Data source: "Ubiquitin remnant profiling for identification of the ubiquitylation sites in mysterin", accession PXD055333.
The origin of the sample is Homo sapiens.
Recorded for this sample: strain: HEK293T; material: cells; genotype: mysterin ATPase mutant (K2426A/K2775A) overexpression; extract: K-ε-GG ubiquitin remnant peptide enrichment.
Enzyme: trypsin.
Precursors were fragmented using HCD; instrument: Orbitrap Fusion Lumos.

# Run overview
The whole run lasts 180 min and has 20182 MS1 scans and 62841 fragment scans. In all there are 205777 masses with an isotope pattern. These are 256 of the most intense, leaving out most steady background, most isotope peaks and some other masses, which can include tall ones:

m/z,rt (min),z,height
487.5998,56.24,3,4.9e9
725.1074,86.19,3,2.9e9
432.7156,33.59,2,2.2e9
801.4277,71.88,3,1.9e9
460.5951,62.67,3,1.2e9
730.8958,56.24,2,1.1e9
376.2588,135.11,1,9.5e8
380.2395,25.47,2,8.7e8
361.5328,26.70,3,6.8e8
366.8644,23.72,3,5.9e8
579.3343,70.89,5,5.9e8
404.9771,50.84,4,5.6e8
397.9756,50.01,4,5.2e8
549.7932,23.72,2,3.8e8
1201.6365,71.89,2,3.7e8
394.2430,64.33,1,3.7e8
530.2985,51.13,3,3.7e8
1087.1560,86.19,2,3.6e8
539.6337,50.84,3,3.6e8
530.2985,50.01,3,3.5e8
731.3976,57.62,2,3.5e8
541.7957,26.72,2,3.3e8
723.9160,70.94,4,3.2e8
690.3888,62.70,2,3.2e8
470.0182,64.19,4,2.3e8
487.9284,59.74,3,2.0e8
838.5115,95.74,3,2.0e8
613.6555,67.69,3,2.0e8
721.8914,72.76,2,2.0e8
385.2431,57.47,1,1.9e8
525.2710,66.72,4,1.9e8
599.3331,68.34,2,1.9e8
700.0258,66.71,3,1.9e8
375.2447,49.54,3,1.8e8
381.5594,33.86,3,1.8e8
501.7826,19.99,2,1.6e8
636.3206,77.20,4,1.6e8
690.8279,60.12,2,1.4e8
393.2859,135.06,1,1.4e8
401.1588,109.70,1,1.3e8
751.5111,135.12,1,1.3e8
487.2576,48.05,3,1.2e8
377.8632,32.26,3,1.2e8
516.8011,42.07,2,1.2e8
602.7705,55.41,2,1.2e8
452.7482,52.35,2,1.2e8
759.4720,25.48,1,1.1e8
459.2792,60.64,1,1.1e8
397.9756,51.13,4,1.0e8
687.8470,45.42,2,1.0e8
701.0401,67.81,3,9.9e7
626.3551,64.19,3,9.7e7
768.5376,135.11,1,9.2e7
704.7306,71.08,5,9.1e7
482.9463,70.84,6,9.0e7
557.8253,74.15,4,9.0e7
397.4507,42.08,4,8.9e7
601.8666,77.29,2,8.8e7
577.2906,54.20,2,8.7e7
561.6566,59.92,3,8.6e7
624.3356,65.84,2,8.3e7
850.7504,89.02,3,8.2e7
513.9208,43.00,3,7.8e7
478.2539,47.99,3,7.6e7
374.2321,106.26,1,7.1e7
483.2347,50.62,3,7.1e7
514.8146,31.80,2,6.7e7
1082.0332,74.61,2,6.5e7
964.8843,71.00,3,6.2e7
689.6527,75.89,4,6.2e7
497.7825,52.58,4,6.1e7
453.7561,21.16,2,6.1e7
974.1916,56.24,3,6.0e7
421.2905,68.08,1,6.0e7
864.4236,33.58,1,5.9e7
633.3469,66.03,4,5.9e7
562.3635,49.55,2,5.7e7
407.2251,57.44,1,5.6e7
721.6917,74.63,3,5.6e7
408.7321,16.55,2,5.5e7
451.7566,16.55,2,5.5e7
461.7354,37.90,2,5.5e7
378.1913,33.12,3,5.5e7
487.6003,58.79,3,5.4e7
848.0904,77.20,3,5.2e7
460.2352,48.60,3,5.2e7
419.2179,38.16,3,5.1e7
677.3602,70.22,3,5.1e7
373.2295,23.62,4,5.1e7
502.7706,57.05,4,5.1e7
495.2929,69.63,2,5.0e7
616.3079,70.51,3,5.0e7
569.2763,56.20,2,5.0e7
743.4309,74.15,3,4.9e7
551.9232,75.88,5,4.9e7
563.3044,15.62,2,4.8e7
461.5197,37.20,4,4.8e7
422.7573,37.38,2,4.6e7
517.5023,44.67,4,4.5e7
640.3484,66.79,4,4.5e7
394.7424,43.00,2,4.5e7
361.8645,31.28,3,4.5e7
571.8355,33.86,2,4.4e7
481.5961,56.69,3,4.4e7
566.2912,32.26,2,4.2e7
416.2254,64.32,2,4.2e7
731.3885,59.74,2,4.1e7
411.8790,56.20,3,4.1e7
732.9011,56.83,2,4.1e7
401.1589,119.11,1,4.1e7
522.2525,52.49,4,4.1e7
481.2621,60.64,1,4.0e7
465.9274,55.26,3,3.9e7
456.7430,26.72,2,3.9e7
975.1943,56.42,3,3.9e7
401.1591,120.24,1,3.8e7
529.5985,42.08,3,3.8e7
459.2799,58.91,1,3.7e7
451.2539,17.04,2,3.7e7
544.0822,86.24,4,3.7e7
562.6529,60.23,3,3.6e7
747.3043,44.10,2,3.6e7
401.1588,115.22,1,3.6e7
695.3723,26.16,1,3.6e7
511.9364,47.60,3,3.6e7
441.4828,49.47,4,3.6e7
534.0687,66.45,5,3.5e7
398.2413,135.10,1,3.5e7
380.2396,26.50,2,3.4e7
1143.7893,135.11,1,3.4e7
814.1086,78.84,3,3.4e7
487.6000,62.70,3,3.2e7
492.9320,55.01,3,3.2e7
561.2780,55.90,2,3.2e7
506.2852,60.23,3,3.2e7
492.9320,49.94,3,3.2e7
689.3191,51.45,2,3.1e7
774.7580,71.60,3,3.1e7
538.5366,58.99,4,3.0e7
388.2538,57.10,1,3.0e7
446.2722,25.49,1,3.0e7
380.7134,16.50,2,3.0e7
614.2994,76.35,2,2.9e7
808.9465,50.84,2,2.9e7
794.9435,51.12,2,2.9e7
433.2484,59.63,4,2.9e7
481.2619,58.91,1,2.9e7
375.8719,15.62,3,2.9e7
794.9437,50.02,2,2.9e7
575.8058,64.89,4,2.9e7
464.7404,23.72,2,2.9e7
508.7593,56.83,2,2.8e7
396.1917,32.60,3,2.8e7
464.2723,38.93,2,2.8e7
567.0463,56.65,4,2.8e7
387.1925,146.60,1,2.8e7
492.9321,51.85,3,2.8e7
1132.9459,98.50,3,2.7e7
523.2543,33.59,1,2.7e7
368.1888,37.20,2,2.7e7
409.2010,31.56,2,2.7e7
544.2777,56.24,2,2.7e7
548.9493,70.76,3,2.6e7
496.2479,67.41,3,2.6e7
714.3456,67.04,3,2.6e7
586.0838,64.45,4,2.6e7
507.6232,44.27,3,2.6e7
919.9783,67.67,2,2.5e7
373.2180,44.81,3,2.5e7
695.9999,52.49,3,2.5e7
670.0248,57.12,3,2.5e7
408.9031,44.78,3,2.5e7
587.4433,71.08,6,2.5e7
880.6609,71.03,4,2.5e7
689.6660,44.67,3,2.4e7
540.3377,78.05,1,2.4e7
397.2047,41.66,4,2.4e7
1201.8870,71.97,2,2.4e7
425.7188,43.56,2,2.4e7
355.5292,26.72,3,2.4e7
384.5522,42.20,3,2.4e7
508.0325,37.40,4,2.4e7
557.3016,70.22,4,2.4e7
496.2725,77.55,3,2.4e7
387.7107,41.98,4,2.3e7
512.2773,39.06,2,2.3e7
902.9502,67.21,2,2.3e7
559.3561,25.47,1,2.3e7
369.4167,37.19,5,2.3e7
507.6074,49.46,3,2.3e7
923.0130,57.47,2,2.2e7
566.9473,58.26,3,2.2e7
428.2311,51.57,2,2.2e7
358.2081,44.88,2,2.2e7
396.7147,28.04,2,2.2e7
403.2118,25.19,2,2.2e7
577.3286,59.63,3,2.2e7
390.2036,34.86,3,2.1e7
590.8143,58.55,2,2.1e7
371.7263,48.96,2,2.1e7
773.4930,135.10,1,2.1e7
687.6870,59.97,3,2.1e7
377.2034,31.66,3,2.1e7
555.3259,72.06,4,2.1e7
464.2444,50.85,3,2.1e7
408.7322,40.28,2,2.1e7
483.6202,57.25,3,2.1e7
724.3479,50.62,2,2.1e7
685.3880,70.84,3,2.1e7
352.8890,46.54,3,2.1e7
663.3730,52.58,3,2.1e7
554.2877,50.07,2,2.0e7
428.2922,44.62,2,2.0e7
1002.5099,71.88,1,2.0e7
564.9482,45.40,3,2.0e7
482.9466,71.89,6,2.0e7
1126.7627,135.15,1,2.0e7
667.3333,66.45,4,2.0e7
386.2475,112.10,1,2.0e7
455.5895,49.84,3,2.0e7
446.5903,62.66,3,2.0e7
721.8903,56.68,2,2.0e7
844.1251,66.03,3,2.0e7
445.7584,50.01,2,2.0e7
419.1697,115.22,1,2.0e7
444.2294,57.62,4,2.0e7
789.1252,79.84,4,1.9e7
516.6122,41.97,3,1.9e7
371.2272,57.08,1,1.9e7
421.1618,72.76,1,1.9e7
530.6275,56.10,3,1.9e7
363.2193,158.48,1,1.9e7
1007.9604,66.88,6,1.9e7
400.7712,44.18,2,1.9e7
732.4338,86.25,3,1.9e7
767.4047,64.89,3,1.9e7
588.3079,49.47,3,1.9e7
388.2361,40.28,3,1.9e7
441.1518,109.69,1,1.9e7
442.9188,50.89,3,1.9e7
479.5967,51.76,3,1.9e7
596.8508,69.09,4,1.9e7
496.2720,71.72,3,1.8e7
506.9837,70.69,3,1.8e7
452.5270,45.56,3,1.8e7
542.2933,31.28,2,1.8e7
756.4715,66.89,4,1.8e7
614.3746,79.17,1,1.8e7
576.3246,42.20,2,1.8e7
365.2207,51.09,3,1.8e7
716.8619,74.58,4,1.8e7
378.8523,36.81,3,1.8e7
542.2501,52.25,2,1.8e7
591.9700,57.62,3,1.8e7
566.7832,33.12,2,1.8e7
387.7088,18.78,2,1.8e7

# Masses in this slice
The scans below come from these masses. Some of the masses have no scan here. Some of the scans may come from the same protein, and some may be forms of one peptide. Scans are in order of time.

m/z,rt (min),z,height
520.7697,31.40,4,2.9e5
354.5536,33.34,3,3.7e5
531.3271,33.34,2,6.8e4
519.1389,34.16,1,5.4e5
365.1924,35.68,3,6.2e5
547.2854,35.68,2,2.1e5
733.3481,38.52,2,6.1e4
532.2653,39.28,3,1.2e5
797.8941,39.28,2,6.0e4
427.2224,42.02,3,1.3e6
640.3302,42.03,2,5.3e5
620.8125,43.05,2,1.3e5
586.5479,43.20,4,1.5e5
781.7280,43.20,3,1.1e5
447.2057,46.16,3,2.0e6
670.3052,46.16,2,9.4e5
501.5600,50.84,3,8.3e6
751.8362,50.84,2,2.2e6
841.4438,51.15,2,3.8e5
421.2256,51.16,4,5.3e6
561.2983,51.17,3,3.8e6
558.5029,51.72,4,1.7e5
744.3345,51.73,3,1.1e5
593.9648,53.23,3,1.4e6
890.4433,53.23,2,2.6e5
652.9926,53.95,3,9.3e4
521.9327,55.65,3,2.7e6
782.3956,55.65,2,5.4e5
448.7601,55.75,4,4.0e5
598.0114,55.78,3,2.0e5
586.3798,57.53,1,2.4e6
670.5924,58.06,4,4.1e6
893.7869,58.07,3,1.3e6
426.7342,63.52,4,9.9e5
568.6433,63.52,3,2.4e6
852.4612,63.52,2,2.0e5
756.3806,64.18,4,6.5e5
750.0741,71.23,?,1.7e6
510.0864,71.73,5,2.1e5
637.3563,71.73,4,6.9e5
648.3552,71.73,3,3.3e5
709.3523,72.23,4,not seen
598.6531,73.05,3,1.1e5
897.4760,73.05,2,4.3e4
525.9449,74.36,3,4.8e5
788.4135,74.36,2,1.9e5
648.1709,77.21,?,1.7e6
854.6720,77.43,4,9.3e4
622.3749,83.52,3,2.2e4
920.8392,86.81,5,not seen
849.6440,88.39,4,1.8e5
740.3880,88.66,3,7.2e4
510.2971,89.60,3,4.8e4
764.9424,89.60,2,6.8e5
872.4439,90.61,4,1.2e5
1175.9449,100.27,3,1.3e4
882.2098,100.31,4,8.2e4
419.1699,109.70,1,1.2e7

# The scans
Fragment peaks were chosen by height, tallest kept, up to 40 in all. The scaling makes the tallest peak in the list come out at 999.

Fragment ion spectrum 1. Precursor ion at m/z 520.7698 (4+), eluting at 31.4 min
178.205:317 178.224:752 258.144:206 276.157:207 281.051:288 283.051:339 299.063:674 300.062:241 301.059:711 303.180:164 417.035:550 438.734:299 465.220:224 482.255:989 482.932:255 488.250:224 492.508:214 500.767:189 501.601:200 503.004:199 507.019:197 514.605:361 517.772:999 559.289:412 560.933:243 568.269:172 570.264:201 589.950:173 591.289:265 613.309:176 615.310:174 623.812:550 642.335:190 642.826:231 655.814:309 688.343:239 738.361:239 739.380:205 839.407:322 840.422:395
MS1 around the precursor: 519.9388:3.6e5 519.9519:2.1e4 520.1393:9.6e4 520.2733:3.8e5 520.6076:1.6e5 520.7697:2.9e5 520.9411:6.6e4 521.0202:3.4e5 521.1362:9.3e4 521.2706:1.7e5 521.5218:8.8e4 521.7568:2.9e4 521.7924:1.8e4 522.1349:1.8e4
Proposed peptides: no peptide assigned

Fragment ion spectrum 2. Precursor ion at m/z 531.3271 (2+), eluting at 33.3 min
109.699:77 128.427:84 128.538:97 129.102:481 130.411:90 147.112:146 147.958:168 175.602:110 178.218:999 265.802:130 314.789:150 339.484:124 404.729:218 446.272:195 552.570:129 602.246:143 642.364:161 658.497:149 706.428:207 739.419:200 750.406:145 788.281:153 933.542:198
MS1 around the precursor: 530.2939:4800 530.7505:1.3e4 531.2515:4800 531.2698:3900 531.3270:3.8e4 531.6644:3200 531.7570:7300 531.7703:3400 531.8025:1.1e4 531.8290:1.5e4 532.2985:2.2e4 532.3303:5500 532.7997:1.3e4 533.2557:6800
Proposed peptides:
1. KVQFLGK(+114.04)K: 85%
From: Trafficking protein particle complex subunit 2 (TRAPPC2, P0DI81)
What each peak is: y1-H2O at 129.10, y5 at 706.43, y7 at 933.54, y3 at 446.27, y1 at 147.11

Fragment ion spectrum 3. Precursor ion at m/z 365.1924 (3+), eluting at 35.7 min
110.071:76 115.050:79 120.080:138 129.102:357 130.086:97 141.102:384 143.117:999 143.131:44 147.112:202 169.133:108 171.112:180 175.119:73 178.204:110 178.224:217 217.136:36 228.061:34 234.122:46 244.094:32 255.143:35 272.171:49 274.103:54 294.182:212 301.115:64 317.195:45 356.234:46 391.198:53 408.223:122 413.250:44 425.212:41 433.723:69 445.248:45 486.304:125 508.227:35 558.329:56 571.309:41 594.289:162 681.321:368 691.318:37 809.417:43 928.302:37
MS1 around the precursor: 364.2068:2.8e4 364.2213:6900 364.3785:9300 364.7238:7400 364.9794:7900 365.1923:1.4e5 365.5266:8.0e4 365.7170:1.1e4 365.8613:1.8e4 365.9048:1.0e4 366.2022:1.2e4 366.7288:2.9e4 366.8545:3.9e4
Proposed peptides:
1. GLK(+114.04)SGENFK: 99%
From: Electron transfer flavoprotein subunit alpha, mitochondrial (ETFA, P13804)
What each peak is: a2 at 143.12, y6 at 681.32, y1-H2O at 129.10, y2 at 294.18, y1 at 147.11, b2 at 171.11, y5 at 594.29, imm. F at 120.08, y3 at 408.22, y1-NH3 at 130.09, int(GEN) at 301.12, int(SGE) at 274.10, y3-NH3 at 391.20, b3 at 413.25, int(EN) at 244.09

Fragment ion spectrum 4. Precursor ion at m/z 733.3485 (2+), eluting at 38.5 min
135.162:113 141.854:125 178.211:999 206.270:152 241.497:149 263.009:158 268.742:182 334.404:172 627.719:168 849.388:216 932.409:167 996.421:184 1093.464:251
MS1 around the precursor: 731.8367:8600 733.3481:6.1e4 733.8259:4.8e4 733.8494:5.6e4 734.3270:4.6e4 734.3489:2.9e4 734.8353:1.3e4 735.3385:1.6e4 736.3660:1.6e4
Proposed peptides:
1. INK(+114.04)M(+15.99)LSC(+57.02)AGADR: 60%
From: Large ribosomal subunit protein uL16 (RPL10, P27635) (or a close relative), if the peptide is right
What each peak is: y8 at 849.39, y9 at 996.42

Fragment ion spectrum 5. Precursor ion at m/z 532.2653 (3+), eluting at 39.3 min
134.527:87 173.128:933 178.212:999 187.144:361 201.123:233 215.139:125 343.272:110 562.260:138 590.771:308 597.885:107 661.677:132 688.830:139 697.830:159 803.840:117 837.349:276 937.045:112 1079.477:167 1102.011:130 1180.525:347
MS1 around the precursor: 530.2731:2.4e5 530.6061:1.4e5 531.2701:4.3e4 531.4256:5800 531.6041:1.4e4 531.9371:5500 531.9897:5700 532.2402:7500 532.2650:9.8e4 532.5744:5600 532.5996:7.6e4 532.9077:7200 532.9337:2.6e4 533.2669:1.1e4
Proposed peptides:
1. TVTITK(+114.04)EDESTEK: 85%
From: E3 ubiquitin-protein ligase RAD18 (RAD18, Q9NS91)
What each peak is: a2 at 173.13, int(TI-CO) at 187.14, y9 at 1180.53, y9++ at 590.77, y7 at 837.35, b2 at 201.12, y8 at 1079.48, y11++ at 697.83, y11-H2O++ at 688.83, int(TI) at 215.14

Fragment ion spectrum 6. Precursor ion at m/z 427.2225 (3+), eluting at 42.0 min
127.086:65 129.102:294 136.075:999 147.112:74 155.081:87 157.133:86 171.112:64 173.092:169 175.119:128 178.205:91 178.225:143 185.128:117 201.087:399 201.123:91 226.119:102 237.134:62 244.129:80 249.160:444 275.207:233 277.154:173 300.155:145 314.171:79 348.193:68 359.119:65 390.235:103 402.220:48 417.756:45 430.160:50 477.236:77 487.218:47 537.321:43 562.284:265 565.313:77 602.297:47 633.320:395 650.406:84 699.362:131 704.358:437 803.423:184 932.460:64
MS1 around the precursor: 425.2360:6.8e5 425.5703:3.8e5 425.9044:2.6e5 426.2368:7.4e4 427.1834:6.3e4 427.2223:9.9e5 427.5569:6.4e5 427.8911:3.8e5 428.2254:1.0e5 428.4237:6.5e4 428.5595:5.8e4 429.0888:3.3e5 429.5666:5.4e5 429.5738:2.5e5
Proposed peptides:
1. YLAEVAAGDDKK: 99%
From: 14-3-3 protein zeta/delta (YWHAZ, P63104)
What each peak is: imm. Y at 136.08, a2 at 249.16, y7 at 704.36, int(AE) at 201.09, y6 at 633.32, y1-H2O at 129.10, y5 at 562.28, y2 at 275.21, y8 at 803.42, b2 at 277.15, int(AE-CO) at 173.09, int(AEV) at 300.16, int(LA) at 185.13, y3 at 390.24, int(LA-CO) at 157.13, y4-H2O++ at 244.13, int(LAE) at 314.17, b4 at 477.24, y1 at 147.11, b3 at 348.19, int(AGDD) at 359.12, int(VA) at 171.11, y9 at 932.46, y8++ at 402.22

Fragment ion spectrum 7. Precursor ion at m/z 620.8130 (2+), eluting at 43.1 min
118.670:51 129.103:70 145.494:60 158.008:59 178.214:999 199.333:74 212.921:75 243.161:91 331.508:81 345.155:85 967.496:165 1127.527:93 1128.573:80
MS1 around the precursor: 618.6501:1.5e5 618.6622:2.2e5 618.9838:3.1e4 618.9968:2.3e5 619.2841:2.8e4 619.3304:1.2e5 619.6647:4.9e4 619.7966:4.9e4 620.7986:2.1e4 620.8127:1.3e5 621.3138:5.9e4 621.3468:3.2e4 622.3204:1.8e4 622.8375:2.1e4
Proposed peptides:
1. IC(+57.02)ANK(+114.04)YMVK: 85%
From: Large ribosomal subunit protein uL16 (RPL10, P27635) (or a close relative)
What each peak is: y7 at 967.50, y8 at 1127.53, b3 at 345.16, y1-H2O at 129.10

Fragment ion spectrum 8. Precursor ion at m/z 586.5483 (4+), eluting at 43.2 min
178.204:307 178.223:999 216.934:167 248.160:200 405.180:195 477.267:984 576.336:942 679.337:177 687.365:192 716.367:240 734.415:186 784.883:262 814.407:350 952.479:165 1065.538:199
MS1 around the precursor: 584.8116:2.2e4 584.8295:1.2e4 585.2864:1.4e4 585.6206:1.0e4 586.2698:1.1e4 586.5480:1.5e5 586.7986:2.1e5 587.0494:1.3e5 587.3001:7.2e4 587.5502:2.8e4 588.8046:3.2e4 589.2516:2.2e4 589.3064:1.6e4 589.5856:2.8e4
Proposed peptides:
1. APDGYIVK(+114.04)SQHSGNAQVTQTK: 90%
From: ATP-dependent RNA helicase DDX1 (DDX1, Q92499)
What each peak is: y4 at 477.27, y5 at 576.34, y14++ at 814.41, b14++ at 784.88, b7 at 716.37, y2 at 248.16, y18+++ at 687.37

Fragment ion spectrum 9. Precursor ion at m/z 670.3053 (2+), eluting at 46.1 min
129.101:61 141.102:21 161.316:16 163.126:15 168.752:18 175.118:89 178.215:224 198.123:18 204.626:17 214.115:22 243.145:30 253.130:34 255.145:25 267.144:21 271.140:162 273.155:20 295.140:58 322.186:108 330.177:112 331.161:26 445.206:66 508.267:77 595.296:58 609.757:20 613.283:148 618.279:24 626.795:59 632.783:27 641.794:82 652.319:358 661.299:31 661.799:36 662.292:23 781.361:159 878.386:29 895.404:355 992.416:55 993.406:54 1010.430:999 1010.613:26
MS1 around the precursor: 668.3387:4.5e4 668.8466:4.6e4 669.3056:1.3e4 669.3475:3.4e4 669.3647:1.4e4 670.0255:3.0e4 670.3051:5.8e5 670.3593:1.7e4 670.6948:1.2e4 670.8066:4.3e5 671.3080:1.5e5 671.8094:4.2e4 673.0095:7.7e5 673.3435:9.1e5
Proposed peptides:
1. SK(+114.04)DNEGSWFR: 99%
From: Protein NipSnap homolog 1 (NIPSNAP1, Q9BPW8)
What each peak is: y8 at 1010.43, y5 at 652.32, y7 at 895.40, y6 at 781.36, b2 at 330.18, y2 at 322.19, y1 at 175.12, y3 at 508.27, b3 at 445.21, y4 at 595.30, y8-H2O at 992.42, y8-NH3 at 993.41, precursor-H2O++ M+1 at 661.80, precursor-H2O++ at 661.30, y7-NH3 at 878.39, y9-NH3++ at 618.28

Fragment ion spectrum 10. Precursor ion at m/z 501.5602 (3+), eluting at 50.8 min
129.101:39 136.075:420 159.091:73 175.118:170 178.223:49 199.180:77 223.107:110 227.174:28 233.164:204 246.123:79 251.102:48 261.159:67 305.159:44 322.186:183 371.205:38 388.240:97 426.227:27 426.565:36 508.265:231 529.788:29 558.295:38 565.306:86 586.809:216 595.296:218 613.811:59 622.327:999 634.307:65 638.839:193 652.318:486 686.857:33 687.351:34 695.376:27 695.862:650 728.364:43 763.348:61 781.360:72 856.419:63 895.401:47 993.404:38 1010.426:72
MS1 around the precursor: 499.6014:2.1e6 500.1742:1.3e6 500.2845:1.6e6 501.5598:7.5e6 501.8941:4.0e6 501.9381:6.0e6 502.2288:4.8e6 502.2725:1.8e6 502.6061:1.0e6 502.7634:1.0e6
Compared with scan 9, the neutral mass is about 163.06 Da heavier. Shared peaks include scan 9's y1, y2, y3, y4, y5, y6, y7 and y8.
Proposed peptides:
1. YSK(+114.04)DNEGSWFR: 99%
From: Protein NipSnap homolog 1 (NIPSNAP1, Q9BPW8)
What each peak is: y5 at 652.32, imm. Y at 136.08, y3 at 508.27, y4 at 595.30, y2 at 322.19, y1 at 175.12, a2 at 223.11, y3-NH3++ at 246.12, imm. W at 159.09, y8 at 1010.43, y6 at 781.36, y5-H2O at 634.31, y6-H2O at 763.35, b2 at 251.10, y7 at 895.40, y2-NH3 at 305.16, y8-NH3 at 993.40

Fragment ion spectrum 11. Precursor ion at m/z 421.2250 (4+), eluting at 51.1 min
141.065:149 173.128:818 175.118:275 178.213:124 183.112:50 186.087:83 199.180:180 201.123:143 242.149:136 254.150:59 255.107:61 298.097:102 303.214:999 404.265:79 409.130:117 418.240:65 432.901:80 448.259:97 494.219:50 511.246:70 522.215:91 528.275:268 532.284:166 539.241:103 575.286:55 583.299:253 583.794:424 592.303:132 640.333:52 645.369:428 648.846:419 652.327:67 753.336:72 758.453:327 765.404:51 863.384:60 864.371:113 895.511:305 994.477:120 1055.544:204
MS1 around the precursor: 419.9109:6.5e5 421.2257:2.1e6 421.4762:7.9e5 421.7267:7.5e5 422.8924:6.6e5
Proposed peptides:
1. GGASIIQC(+57.02)HILNDKR: 99%
From: WD repeat-containing protein 48 (WDR48, Q8TAF3)
What each peak is: y2 at 303.21, int(SI-CO) at 173.13, y5 at 645.37, y9-NH3++ at 583.79, y10++ at 648.85, y6 at 758.45, y7 at 895.51, y1 at 175.12, y8++ at 528.28, y9-H2O++ at 583.30, y8 at 1055.54, y4 at 532.28, int(SI) at 201.12, int(IQ) at 242.15, y9++ at 592.30, int(IQC(+57.02)H) at 539.24, int(C(+57.02)H) at 298.10, y7++ at 448.26, b3 at 186.09, y10+++ at 432.90, y3 at 418.24, b4-H2O at 255.11, y10-NH3++ at 640.33, int(SI-H2O) at 183.11

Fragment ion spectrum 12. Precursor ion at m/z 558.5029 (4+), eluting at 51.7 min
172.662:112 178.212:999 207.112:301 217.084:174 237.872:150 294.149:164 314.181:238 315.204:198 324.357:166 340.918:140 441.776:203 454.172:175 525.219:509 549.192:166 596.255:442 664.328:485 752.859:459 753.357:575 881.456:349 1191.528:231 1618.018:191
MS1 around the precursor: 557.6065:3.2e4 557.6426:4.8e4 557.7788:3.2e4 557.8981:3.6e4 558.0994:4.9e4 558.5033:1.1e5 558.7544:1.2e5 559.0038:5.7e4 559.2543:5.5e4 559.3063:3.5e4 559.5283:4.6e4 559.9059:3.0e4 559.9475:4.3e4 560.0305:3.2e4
Proposed peptides:
1. AK(+114.04)LAEQAERYDDMAAC(+57.02)M(+15.99)K: 90%
From: 14-3-3 protein zeta/delta (YWHAZ, P63104)
What each peak is: b12++ M+1 at 753.36, y4 at 525.22, b12++ at 752.86, y5 at 596.26, b2 at 314.18, y3 at 454.17, y2 at 294.15

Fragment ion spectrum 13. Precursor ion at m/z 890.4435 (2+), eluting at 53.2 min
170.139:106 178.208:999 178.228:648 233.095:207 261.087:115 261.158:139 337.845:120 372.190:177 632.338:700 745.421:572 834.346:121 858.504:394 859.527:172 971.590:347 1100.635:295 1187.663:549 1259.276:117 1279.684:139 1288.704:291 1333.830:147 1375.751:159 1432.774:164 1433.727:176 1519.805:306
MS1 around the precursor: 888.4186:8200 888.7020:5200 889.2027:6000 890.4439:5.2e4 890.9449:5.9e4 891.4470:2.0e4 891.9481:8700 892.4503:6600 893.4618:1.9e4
Proposed peptides:
1. EMSGSTSELLIK(+114.04)ENK: 99%
From: E3 ubiquitin-protein ligase RAD18 (RAD18, Q9NS91)
What each peak is: y4 at 632.34, y5 at 745.42, y9 at 1187.66, y6 at 858.50, y7 at 971.59, y13 at 1519.81, y8 at 1100.64, y10 at 1288.70, a2 at 233.10, y3-H2O at 372.19, y12 at 1432.77, y11 at 1375.75, y2 at 261.16, b2 at 261.09

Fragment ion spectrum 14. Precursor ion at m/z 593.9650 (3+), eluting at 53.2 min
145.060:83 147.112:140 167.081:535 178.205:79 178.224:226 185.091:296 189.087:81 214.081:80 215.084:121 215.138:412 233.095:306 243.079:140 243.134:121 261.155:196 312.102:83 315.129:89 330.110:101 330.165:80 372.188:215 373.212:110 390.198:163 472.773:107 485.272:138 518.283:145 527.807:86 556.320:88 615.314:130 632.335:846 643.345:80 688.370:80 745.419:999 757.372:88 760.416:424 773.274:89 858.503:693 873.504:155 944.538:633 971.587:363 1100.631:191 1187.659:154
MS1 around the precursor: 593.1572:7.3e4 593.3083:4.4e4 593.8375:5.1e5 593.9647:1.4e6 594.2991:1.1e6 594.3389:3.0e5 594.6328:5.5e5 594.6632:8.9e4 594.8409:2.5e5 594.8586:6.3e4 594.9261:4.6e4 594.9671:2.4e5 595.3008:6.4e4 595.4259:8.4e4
Same neutral mass as scan 13, at another charge and at about the same time. Shared peaks include scan 13's y2, y4, y5, y6, y7, y8 and y9.
Proposed peptides:
1. EMSGSTSELLIK(+114.04)ENK: 99%
From: E3 ubiquitin-protein ligase RAD18 (RAD18, Q9NS91)
What each peak is: y5 at 745.42, y4 at 632.34, y6 at 858.50, int(EL-CO) at 215.14, y7 at 971.59, a2 at 233.10, y3-H2O at 372.19, y2 at 261.16, y8 at 1100.63, y3 at 390.20, y9 at 1187.66, b2-H2O at 243.08, y1 at 147.11, int(IK(+114.04)E) at 485.27, y4-NH3 at 615.31, int(EL) at 243.13, y5++ at 373.21, b3-H2O at 330.11, int(SG) at 145.06, int(ST) at 189.09, y11++ at 688.37, int(SEL) at 330.17

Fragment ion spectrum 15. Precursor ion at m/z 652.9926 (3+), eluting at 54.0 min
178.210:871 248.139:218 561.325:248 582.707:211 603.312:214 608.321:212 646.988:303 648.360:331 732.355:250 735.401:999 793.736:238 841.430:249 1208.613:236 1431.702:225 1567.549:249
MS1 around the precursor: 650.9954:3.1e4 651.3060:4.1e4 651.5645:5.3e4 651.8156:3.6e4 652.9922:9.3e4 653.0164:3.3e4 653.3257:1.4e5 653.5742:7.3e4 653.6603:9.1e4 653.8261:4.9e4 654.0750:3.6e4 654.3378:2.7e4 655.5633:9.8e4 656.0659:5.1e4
Proposed peptides:
1. QFSLESGSSGK(+114.04)SSSSLVR: 90%
From: Fibroblast growth factor receptor 4 (FGFR4, P22455)
What each peak is: y7 at 735.40, y6 at 648.36, precursor-H2O+++ at 646.99, y14-H2O++ at 732.36, y16++ at 841.43, y5 at 561.33, y11 at 1208.61, a2 at 248.14

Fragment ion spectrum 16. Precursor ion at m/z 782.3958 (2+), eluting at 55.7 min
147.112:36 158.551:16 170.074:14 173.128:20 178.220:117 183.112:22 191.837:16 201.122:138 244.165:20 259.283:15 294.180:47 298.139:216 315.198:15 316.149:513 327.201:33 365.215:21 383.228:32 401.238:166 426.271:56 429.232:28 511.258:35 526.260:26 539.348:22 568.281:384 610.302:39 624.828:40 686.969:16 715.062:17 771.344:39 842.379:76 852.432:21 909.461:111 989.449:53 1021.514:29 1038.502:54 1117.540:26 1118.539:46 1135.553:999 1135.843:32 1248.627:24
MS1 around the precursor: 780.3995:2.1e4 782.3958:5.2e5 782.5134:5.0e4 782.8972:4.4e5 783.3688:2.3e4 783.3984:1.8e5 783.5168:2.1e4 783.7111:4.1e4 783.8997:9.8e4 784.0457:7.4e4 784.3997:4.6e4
Proposed peptides:
1. LSDIPEGK(+114.04)NMAFK: 99%
From: Cytochrome b-c1 complex subunit Rieske, mitochondrial (UQCRFS1, P47985) (or a close relative)
What each peak is: y9 at 1135.55, b3 at 316.15, y9++ at 568.28, b3-H2O at 298.14, a4 at 401.24, b2 at 201.12, y7 at 909.46, y8 at 1038.50, y2 at 294.18, y9-NH3 at 1118.54, y10++ at 624.83, int(PEGK(+114.04)NM) at 771.34, y5 at 610.30, y1 at 147.11, b4 at 429.23, y9-H2O at 1117.54, b9-NH3++ at 526.26, y10 at 1248.63, b2-H2O at 183.11, y3 at 365.22, y6 at 852.43, a2 at 173.13

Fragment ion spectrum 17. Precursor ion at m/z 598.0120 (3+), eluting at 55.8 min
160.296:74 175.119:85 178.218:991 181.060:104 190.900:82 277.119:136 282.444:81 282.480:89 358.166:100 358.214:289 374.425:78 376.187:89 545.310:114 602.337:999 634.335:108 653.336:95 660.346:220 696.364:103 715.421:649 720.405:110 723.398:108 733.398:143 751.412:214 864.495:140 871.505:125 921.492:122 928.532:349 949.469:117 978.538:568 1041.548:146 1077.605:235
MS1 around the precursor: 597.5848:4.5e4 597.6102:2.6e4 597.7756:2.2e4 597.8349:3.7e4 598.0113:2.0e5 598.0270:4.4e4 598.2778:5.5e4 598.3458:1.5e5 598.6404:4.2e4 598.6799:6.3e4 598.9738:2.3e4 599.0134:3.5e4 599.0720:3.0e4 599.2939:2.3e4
Proposed peptides:
1. VGVHTGTVLGGVLGQK(+114.04)R: 99%
From: Adenylate cyclase type 3 (ADCY3, O60266)
What each peak is: y4 at 602.34, y5 at 715.42, b11 at 978.54, y8 at 928.53, y5++ at 358.21, b12 at 1077.61, b8 at 751.41, b8-H2O at 733.40, b9 at 864.50, y7 at 871.51, y3 at 545.31, b7-H2O at 634.34, y1 at 175.12

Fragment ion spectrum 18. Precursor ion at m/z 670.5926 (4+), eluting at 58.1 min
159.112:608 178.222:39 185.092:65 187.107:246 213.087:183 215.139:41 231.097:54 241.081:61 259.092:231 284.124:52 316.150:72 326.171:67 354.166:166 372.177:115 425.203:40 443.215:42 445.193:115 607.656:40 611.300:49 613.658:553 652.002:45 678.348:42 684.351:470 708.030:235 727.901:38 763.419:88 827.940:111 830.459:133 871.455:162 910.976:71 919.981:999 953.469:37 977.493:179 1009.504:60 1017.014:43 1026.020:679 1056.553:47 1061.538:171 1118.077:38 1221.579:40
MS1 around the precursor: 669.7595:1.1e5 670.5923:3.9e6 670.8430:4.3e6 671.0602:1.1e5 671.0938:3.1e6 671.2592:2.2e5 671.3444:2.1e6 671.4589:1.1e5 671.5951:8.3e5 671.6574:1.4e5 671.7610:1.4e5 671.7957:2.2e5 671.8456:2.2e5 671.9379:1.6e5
Proposed peptides:
1. SVEEIAPDPSEAK(+114.04)RPEPPSTSTLK: 99%
From: E3 ubiquitin-protein ligase RAD18 (RAD18, Q9NS91)
What each peak is: y16++ at 919.98, y18++ at 1026.02, a2 at 159.11, y16+++ at 613.66, y18+++ at 684.35, b2 at 187.11, y19+++ at 708.03, int(EE) at 259.09, int(PD) at 213.09, y17++ at 977.49, y19++ at 1061.54, int(EEI-H2O) at 354.17, y15++ at 871.46, y8 at 830.46, int(EEI) at 372.18, b4 at 445.19, y14++ at 827.94, y13++ at 763.42, b3 at 316.15, y16-H2O++ at 910.98, int(PS) at 185.09, int(EE-H2O) at 241.08, int(EE-CO) at 231.10, int(APD) at 284.12, b6-H2O at 611.30, y10 at 1056.55, y17+++ at 652.00, y18-H2O++ at 1017.01, int(EEIA) at 443.22, int(TL) at 215.14, y12++ at 727.90, y20++ at 1118.08

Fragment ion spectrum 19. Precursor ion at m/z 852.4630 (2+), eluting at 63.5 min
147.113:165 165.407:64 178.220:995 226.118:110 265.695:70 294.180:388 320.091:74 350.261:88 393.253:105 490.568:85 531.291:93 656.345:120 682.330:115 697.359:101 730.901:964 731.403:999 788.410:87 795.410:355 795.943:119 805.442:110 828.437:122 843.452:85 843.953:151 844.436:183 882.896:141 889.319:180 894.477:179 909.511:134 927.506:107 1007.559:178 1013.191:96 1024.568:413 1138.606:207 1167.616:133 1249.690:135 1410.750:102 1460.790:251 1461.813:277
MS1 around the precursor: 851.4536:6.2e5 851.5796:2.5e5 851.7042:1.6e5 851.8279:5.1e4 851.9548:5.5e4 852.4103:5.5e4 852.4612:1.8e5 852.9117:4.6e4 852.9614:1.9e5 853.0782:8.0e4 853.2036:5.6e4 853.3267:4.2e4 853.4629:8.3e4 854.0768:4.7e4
Proposed peptides:
1. KDPNK(+114.04)LVLC(+57.02)EVFK: 99%
From: Glutamine synthetase (GLUL, P15104)
What each peak is: y11++ M+1 at 731.40, y11++ at 730.90, y2 at 294.18, y6 at 795.41, y11 at 1460.79, y7 at 894.48, y8 at 1007.56, y1 at 147.11, precursor-NH3++ at 843.95, y9 at 1249.69, b7 at 909.51, b10++ at 656.35, y5 at 682.33, b2-H2O at 226.12, y3 at 393.25, b11 at 1410.75, b5 at 697.36, y12++ at 788.41, precursor-H2O++ at 843.45

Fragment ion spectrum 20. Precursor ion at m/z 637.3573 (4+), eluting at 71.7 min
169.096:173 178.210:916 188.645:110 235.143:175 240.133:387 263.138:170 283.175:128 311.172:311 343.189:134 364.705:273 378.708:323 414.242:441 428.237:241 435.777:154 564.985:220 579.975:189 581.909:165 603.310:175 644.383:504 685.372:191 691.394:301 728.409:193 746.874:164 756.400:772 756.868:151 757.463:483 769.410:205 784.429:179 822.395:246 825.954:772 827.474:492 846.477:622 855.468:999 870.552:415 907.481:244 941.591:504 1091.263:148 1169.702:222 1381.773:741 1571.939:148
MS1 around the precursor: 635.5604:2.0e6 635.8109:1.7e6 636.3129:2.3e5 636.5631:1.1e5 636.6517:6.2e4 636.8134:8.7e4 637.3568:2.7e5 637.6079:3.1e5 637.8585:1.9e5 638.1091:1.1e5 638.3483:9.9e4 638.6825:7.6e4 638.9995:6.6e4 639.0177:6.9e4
Proposed peptides:
1. KREEAAAVPAAAPDDLALLK(+114.04)NLR: 99%
From: Protein LYRIC (MTDH, Q86UE4)
What each peak is: b8 at 855.47, b7 at 756.40, y11 at 1381.77, y15++ at 846.48, y4 at 644.38, y7 at 941.59, a8 at 827.47, y5 at 757.46, b3 at 414.24, y6 at 870.55, int(PAA) at 240.13, b7++ at 378.71, int(PAAA) at 311.17, y11++ at 691.39, b8++ at 428.24, y9 at 1169.70, a7 at 728.41, b6 at 685.37, int(PA) at 169.10, b4-H2O++ at 263.14, b15++ at 746.87, y6++ at 435.78, b6++ at 343.19

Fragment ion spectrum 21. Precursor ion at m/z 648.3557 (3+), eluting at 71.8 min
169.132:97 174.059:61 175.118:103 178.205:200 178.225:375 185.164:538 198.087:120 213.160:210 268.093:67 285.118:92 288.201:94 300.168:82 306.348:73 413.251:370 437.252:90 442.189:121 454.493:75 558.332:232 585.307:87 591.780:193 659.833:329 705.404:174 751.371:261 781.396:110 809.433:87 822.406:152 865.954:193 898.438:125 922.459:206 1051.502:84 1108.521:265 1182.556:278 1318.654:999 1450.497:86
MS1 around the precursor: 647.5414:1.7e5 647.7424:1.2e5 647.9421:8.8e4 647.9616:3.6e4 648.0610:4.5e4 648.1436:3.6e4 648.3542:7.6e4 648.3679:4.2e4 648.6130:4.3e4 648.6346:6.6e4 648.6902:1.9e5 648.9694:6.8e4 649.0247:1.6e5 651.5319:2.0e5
Proposed peptides:
1. LVLGK(+114.04)PLGEGC(+57.02)FGQVVR: 99%
From: Fibroblast growth factor receptor 4 (FGFR4, P22455)
What each peak is: y12 at 1318.65, a2 at 185.16, int(LGK(+114.04)) at 413.25, y12++ at 659.83, y10 at 1108.52, y5 at 558.33, b2 at 213.16, y8 at 922.46, y15++ at 865.95, y6 at 705.40, y1 at 175.12, y9 at 1051.50, int(GK(+114.04)) at 300.17

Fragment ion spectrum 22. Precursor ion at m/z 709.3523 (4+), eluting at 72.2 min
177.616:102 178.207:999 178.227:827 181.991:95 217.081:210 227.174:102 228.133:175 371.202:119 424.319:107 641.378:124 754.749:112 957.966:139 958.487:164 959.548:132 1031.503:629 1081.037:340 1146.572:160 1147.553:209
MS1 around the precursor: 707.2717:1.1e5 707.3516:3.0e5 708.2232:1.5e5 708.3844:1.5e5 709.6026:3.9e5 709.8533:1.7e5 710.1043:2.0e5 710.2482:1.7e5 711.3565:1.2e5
Proposed peptides:
1. LNESVMVFTK(+114.04)DQTEKEIDEIHSK: 55%
2. LNESVMVFTKDQTEK(+114.04)EIDEIHSK: 35%
Too few site-determining ions to place the modification firmly.
From: E3 ubiquitin-protein ligase RAD18 (RAD18, Q9NS91)
What each peak is (first sequence): y16++ at 1031.50, y17++ at 1081.04, b2 at 228.13, y15++ at 957.97, y3 at 371.20

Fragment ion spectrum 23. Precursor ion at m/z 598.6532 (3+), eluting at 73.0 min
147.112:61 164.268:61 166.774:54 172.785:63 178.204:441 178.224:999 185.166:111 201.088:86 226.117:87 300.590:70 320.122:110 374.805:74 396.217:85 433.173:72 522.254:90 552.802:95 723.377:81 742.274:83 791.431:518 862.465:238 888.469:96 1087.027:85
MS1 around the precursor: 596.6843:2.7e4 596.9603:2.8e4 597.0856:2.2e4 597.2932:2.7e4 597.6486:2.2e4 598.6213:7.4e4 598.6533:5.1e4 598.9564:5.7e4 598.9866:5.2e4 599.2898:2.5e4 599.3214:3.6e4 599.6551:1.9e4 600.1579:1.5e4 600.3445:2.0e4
Proposed peptides:
1. DGFVALSK(+114.04)APDGYIVK: 90%
From: ATP-dependent RNA helicase DDX1 (DDX1, Q92499)
What each peak is: y7 at 791.43, y8 at 862.47, b3 at 320.12, y9++ at 552.80, y7++ at 396.22, int(PDGY) at 433.17, y1 at 147.11

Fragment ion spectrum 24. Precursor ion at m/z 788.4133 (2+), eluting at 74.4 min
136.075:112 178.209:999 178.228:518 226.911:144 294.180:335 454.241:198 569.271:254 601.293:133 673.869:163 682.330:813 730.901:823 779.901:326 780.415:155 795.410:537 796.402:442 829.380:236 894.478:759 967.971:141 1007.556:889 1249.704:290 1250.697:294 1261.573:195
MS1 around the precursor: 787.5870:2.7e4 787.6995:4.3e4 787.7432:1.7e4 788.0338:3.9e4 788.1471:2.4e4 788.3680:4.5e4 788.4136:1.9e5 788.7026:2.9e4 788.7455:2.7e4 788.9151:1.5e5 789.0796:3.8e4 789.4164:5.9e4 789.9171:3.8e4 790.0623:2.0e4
Against scan 19, the neutral mass is about 128.10 Da lighter. Recurring here: that scan's y2, y5, y6, y7, y8, y9 and y11++. Moved by the same mass: scan 19's b5 to 569.27 (b4 here).
Proposed peptides:
1. DPNK(+114.04)LVLC(+57.02)EVFK: 99%
From: Glutamine synthetase (GLUL, P15104)
What each peak is: y8 at 1007.56, y11++ at 730.90, y5 at 682.33, y7 at 894.48, y6 at 795.41, y2 at 294.18, precursor-NH3++ at 779.90, y9 M+1 at 1250.70, y9 at 1249.70, b4 at 569.27, int(PNK(+114.04)) at 454.24, y10-NH3++ at 673.87

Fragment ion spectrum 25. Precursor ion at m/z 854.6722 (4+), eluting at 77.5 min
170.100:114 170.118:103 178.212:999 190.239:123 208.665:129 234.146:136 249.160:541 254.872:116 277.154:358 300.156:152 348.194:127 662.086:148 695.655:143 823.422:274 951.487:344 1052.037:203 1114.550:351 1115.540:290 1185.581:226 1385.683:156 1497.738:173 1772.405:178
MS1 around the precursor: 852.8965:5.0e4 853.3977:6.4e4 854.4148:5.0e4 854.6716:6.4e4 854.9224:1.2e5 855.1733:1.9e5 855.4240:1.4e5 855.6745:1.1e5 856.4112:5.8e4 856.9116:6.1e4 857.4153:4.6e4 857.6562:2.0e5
Proposed peptides:
1. YLAEVAAGDDK(+114.04)KGIVDQSQQAYQEAFEISK: 45%
2. YLAEVAAGDDKK(+114.04)GIVDQSQQAYQEAFEISK: 45%
Too few site-determining ions to place the modification firmly.
From: 14-3-3 protein zeta/delta (YWHAZ, P63104)
What each peak is (first sequence): a2 at 249.16, b2 at 277.15, y9 at 1114.55, y8 at 951.49, y7 at 823.42, y10 at 1185.58, b19++ at 1052.04, int(AEV) at 300.16, y2 at 234.15, b3 at 348.19

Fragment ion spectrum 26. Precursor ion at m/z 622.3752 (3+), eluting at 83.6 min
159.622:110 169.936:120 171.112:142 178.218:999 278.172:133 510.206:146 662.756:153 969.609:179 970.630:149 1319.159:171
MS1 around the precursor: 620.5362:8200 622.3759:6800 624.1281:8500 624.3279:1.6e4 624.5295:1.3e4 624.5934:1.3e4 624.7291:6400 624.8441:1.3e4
Proposed peptides:
1. VAAK(+114.04)LEVAPISDIIAIK: 60%
From: Electron transfer flavoprotein subunit alpha, mitochondrial (ETFA, P13804), if the peptide is right
What each peak is: y9 at 969.61, b2 at 171.11

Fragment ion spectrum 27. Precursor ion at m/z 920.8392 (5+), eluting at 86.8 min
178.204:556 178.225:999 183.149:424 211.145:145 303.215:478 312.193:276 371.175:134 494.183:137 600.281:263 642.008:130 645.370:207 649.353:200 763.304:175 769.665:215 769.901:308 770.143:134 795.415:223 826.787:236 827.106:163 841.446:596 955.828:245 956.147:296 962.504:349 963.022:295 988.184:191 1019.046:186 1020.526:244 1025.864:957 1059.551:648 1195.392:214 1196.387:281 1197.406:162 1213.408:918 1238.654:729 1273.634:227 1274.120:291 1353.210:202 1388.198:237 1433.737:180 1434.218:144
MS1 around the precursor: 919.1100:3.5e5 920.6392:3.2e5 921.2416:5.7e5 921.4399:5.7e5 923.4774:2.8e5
Proposed peptides:
1. ASGDYDNDC(+57.02)TNPITPLC(+57.02)TQPDQVIK(+114.04)GGASIIQC(+57.02)HILNDKR as its M+1 isotope: 90%
From: WD repeat-containing protein 48 (WDR48, Q8TAF3)
What each peak is: y26+++ at 1025.86, b11 at 1213.41, y21++ at 1238.65, y27+++ at 1059.55, y15++ at 841.45, y2 at 303.22, int(PI-CO) at 183.15, y16++ at 962.50, b11-NH3 at 1196.39, int(PIT) at 312.19, int(PLC(+57.02)TQ) at 600.28, y24+++ at 955.83, b11-H2O at 1195.39, y5 at 645.37, y23++ at 1353.21, y17++ at 1019.05, int(PI) at 211.15, b5 at 494.18, int(PLC(+57.02)) at 371.18, y16+++ at 642.01

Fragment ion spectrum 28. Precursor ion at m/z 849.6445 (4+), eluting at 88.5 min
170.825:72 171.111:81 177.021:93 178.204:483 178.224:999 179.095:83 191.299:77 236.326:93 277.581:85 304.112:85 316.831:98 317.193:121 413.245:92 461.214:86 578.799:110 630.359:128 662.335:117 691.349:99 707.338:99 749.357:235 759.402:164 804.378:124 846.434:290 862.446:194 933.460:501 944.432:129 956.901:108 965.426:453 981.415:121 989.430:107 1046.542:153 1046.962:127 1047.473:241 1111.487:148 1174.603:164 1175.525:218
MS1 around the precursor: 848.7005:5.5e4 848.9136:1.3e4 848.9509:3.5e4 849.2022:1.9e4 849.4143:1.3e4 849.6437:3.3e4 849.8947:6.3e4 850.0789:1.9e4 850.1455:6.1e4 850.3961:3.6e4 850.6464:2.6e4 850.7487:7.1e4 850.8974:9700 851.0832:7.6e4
Proposed peptides:
1. AK(+114.04)VDEFPLC(+57.02)GHMVSDEYEQLSSEALEAAR: 90%
From: Large ribosomal subunit protein uL16 (RPL10, P27635)
What each peak is: y9 at 933.46, b16++ at 965.43, y8 at 846.43, b17++ M+1 at 1047.47, b19++ at 1175.53, y7 at 759.40, y11 at 1174.60, y10 at 1046.54, b18++ at 1111.49, y6 at 630.36, b17++ at 1046.96, b6 at 804.38, y3 at 317.19, y11-H2O++ at 578.80, b16-NH3++ at 956.90, b3 at 413.25, int(SSE) at 304.11

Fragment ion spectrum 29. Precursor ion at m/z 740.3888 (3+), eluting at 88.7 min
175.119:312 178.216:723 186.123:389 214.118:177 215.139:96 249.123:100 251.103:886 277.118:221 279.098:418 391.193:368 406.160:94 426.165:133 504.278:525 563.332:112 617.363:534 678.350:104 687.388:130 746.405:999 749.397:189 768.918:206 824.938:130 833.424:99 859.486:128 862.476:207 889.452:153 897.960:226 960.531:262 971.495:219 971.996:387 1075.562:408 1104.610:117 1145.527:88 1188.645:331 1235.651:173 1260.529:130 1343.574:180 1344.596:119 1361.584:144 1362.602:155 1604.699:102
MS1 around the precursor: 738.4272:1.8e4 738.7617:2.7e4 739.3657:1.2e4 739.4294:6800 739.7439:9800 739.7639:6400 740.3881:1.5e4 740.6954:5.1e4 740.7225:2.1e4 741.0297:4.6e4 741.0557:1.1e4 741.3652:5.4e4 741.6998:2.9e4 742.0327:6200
Proposed peptides:
1. NVLVTEDNVMK(+114.04)IADFGLAR: 90%
From: Fibroblast growth factor receptor 4 (FGFR4, P22455) (or a close relative)
What each peak is: a2 at 186.12, y1 at 175.12, y8 at 862.48, y7 at 749.40, b2 at 214.12, y10 at 1235.65, y9 at 1104.61, y5 at 563.33, y6 at 678.35
Another precursor seems to contribute: DYFEEYGKIDTIEIITDR (3+, m/z 740.70): b2 at 279.10, y3 at 391.19, b3 at 426.17, y4 at 504.28, y5 at 617.36, y6 at 746.41, y7 at 859.49, y8 at 960.53, y9 at 1075.56, y10 at 1188.65, b11 at 1361.58

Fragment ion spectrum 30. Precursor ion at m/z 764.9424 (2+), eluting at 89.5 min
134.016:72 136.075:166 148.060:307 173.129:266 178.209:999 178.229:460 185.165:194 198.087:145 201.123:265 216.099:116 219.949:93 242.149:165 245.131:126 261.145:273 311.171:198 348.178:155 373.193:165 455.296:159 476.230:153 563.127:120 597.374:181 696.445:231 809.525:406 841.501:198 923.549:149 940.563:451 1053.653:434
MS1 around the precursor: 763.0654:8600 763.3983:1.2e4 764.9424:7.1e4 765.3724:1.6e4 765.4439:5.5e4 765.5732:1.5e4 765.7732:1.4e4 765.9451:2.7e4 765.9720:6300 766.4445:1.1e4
Proposed peptides:
1. VLK(+114.04)QLLMLQSLE: 99%
From: AP-2 complex subunit sigma (AP2S1, P53680)
What each peak is: b7 at 940.56, b8 at 1053.65, b6 at 809.53, y1 at 148.06, y2 at 261.15, int(SL-CO) at 173.13, int(SL) at 201.12, b5 at 696.45, a2 at 185.17, int(LK(+114.04)QL) at 597.37, int(MLQ) at 373.19, int(QL) at 242.15, b3 at 455.30, y3 at 348.18, y4 at 476.23, b7-NH3 at 923.55, int(QS-H2O) at 198.09, int(LM) at 245.13, int(QS) at 216.10

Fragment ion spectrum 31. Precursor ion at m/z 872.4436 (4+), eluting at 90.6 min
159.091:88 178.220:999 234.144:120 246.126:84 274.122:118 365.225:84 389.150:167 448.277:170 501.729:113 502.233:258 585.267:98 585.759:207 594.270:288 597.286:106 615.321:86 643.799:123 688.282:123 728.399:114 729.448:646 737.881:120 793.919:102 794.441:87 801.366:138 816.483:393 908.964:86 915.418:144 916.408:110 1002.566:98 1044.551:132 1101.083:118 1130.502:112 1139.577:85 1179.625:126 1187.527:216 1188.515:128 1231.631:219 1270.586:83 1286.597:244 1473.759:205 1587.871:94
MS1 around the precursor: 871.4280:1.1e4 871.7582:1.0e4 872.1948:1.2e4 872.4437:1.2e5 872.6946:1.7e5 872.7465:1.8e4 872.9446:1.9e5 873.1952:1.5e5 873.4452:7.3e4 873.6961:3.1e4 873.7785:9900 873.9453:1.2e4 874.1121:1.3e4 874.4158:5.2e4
Proposed peptides:
1. IYHC(+57.02)NINSQGVIC(+57.02)LDILK(+114.04)DNWSPALTISK: 99%
From: Ubiquitin-conjugating enzyme E2 E1 (UBE2E1, P51965) (or a close relative)
What each peak is: y7 at 729.45, y8 at 816.48, b10++ at 594.27, int(IC(+57.02)LD) at 502.23, b11 at 1286.60, y11 at 1231.63, b10 at 1187.53, b10-NH3++ at 585.76, y12 at 1473.76, y4 at 448.28, int(C(+57.02)LD) at 389.15, b7 at 915.42, b6 at 801.37, y17++ at 1044.55, b11++ at 643.80, b5 at 688.28, y2 at 234.14, int(IC(+57.02)) at 274.12, y18++ at 1101.08, b8++ at 501.73, b9 at 1130.50, y13++ at 793.92, b10-H2O++ at 585.27, y9 at 1002.57, imm. W at 159.09, y7++ at 365.23, int(IC(+57.02)-CO) at 246.13

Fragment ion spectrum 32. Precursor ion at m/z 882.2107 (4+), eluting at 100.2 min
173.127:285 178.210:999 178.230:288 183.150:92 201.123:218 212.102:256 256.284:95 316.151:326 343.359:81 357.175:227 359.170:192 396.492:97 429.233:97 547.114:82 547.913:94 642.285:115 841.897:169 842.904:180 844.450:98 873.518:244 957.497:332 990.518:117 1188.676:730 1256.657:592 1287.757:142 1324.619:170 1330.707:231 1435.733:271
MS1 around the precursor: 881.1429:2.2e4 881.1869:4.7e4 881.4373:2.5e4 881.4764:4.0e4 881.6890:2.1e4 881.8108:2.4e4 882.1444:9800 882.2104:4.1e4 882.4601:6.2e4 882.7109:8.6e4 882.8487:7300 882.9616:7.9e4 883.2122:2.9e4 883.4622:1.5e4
Proposed peptides:
1. SLDIQVPNFPADETK(+114.04)GFHQVPFAPIVFIER: 90%
From: Glutamine--tRNA ligase (QARS1, P47897)
What each peak is: y10 at 1188.68, y21++ at 1256.66, y24+++ at 957.50, b3 at 316.15, a2 at 173.13, y24++ at 1435.73, int(PN) at 212.10, y7 at 873.52, int(DIQ) at 357.18, b2 at 201.12, int(PNF) at 359.17, y11 at 1287.76, y25+++ at 990.52, int(PNFPAD) at 642.29, b4 at 429.23

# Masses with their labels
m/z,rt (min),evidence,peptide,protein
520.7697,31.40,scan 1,unassigned,-
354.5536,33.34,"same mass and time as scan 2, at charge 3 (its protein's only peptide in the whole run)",KVQFLGK(+114.04)K,TRAPPC2 (rests on one peptide)
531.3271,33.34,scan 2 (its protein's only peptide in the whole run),KVQFLGK(+114.04)K,TRAPPC2 (rests on one peptide)
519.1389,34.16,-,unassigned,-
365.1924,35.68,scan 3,GLK(+114.04)SGENFK,ETFA
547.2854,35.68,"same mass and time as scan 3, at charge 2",GLK(+114.04)SGENFK,ETFA
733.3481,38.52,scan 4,INK(+114.04)M(+15.99)LSC(+57.02)AGADR (uncertain),"RPL10 (or a close relative), if the peptide is right"
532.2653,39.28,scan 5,TVTITK(+114.04)EDESTEK,RAD18
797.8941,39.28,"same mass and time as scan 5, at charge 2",TVTITK(+114.04)EDESTEK,RAD18
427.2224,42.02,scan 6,YLAEVAAGDDKK,YWHAZ
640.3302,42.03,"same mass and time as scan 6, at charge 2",YLAEVAAGDDKK,YWHAZ
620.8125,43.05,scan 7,IC(+57.02)ANK(+114.04)YMVK,RPL10 (or a close relative)
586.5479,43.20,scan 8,APDGYIVK(+114.04)SQHSGNAQVTQTK,DDX1
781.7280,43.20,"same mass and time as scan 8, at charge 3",APDGYIVK(+114.04)SQHSGNAQVTQTK,DDX1
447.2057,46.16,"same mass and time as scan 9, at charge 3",SK(+114.04)DNEGSWFR,NIPSNAP1
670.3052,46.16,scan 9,SK(+114.04)DNEGSWFR,NIPSNAP1
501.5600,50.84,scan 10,YSK(+114.04)DNEGSWFR,NIPSNAP1
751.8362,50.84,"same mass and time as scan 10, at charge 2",YSK(+114.04)DNEGSWFR,NIPSNAP1
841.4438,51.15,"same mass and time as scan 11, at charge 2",GGASIIQC(+57.02)HILNDKR,WDR48
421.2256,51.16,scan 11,GGASIIQC(+57.02)HILNDKR,WDR48
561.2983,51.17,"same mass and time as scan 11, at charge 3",GGASIIQC(+57.02)HILNDKR,WDR48
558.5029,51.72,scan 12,AK(+114.04)LAEQAERYDDMAAC(+57.02)M(+15.99)K,YWHAZ
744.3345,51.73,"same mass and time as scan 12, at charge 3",AK(+114.04)LAEQAERYDDMAAC(+57.02)M(+15.99)K,YWHAZ
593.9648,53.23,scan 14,EMSGSTSELLIK(+114.04)ENK,RAD18
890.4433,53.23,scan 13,EMSGSTSELLIK(+114.04)ENK,RAD18
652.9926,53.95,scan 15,QFSLESGSSGK(+114.04)SSSSLVR,FGFR4
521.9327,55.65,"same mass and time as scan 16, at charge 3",LSDIPEGK(+114.04)NMAFK,UQCRFS1 (or a close relative)
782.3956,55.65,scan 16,LSDIPEGK(+114.04)NMAFK,UQCRFS1 (or a close relative)
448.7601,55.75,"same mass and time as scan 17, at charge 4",VGVHTGTVLGGVLGQK(+114.04)R,ADCY3
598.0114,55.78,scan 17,VGVHTGTVLGGVLGQK(+114.04)R,ADCY3
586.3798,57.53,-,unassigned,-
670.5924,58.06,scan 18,SVEEIAPDPSEAK(+114.04)RPEPPSTSTLK,RAD18
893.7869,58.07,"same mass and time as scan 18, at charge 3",SVEEIAPDPSEAK(+114.04)RPEPPSTSTLK,RAD18
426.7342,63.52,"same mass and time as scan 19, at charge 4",KDPNK(+114.04)LVLC(+57.02)EVFK,GLUL
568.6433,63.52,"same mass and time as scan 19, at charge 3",KDPNK(+114.04)LVLC(+57.02)EVFK,GLUL
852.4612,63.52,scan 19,KDPNK(+114.04)LVLC(+57.02)EVFK,GLUL
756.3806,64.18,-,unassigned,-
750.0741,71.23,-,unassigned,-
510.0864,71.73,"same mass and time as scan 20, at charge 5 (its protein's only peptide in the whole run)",KREEAAAVPAAAPDDLALLK(+114.04)NLR,MTDH (rests on one peptide)
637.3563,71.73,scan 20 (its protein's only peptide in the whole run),KREEAAAVPAAAPDDLALLK(+114.04)NLR,MTDH (rests on one peptide)
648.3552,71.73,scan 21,LVLGK(+114.04)PLGEGC(+57.02)FGQVVR,FGFR4
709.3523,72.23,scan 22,LNESVMVFTK(+114.04)DQTEKEIDEIHSK (site uncertain),RAD18
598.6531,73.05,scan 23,DGFVALSK(+114.04)APDGYIVK,DDX1
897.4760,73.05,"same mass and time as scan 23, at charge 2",DGFVALSK(+114.04)APDGYIVK,DDX1
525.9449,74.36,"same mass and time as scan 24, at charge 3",DPNK(+114.04)LVLC(+57.02)EVFK,GLUL
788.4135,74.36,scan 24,DPNK(+114.04)LVLC(+57.02)EVFK,GLUL
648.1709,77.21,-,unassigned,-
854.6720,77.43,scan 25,YLAEVAAGDDK(+114.04)KGIVDQSQQAYQEAFEISK (site uncertain),YWHAZ
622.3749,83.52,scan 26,VAAK(+114.04)LEVAPISDIIAIK (uncertain),"ETFA, if the peptide is right"
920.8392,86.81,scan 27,ASGDYDNDC(+57.02)TNPITPLC(+57.02)TQPDQVIK(+114.04)GGASIIQC(+57.02)HILNDKR as its M+1 isotope,WDR48
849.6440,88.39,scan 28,AK(+114.04)VDEFPLC(+57.02)GHMVSDEYEQLSSEALEAAR,RPL10
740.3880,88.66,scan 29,NVLVTEDNVMK(+114.04)IADFGLAR,FGFR4 (or a close relative)
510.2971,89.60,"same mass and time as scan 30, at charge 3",VLK(+114.04)QLLMLQSLE,AP2S1
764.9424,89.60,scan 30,VLK(+114.04)QLLMLQSLE,AP2S1
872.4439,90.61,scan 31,IYHC(+57.02)NINSQGVIC(+57.02)LDILK(+114.04)DNWSPALTISK,UBE2E1 (or a close relative)
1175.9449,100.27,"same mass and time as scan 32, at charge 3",SLDIQVPNFPADETK(+114.04)GFHQVPFAPIVFIER,QARS1
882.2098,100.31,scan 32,SLDIQVPNFPADETK(+114.04)GFHQVPFAPIVFIER,QARS1
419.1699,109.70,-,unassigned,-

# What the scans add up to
- Scans 5, 13, 14, 18 and 22: 4 peptides of E3 ubiquitin-protein ligase RAD18 (RAD18, Q9NS91). These scans cover residues 140-154, 174-197, 319-341 and 371-383 of its 495 residues.
- Scans 6, 12 and 25: 3 peptides of 14-3-3 protein zeta/delta (YWHAZ, P63104). These scans cover residues 10-27 and 128-157 of its 245 residues.
- Scans 7 and 28: 2 peptides of Large ribosomal subunit protein uL16 (RPL10, P27635). These scans cover residues 41-78 of its 214 residues. 1 of the peptides could also come from a close relative. Scan 4 may belong here too.
- Scans 8 and 23: 2 peptides of ATP-dependent RNA helicase DDX1 (DDX1, Q92499). These scans cover residues 253-281 of its 740 residues.
- Scans 9 and 10: 2 peptides of Protein NipSnap homolog 1 (NIPSNAP1, Q9BPW8). These scans cover residues 35-45 of its 284 residues.
- Scans 11 and 27: 2 peptides of WD repeat-containing protein 48 (WDR48, Q8TAF3). These scans cover residues 334-373 of its 677 residues.
- Scans 15, 21 and 29: 3 peptides of Fibroblast growth factor receptor 4 (FGFR4, P22455). These scans cover residues 417-434, 467-483 and 617-635 of its 802 residues. 1 of the peptides could also come from a close relative.
- Scans 19 and 24: 2 peptides of Glutamine synthetase (GLUL, P15104). These scans cover residues 91-103 of its 373 residues.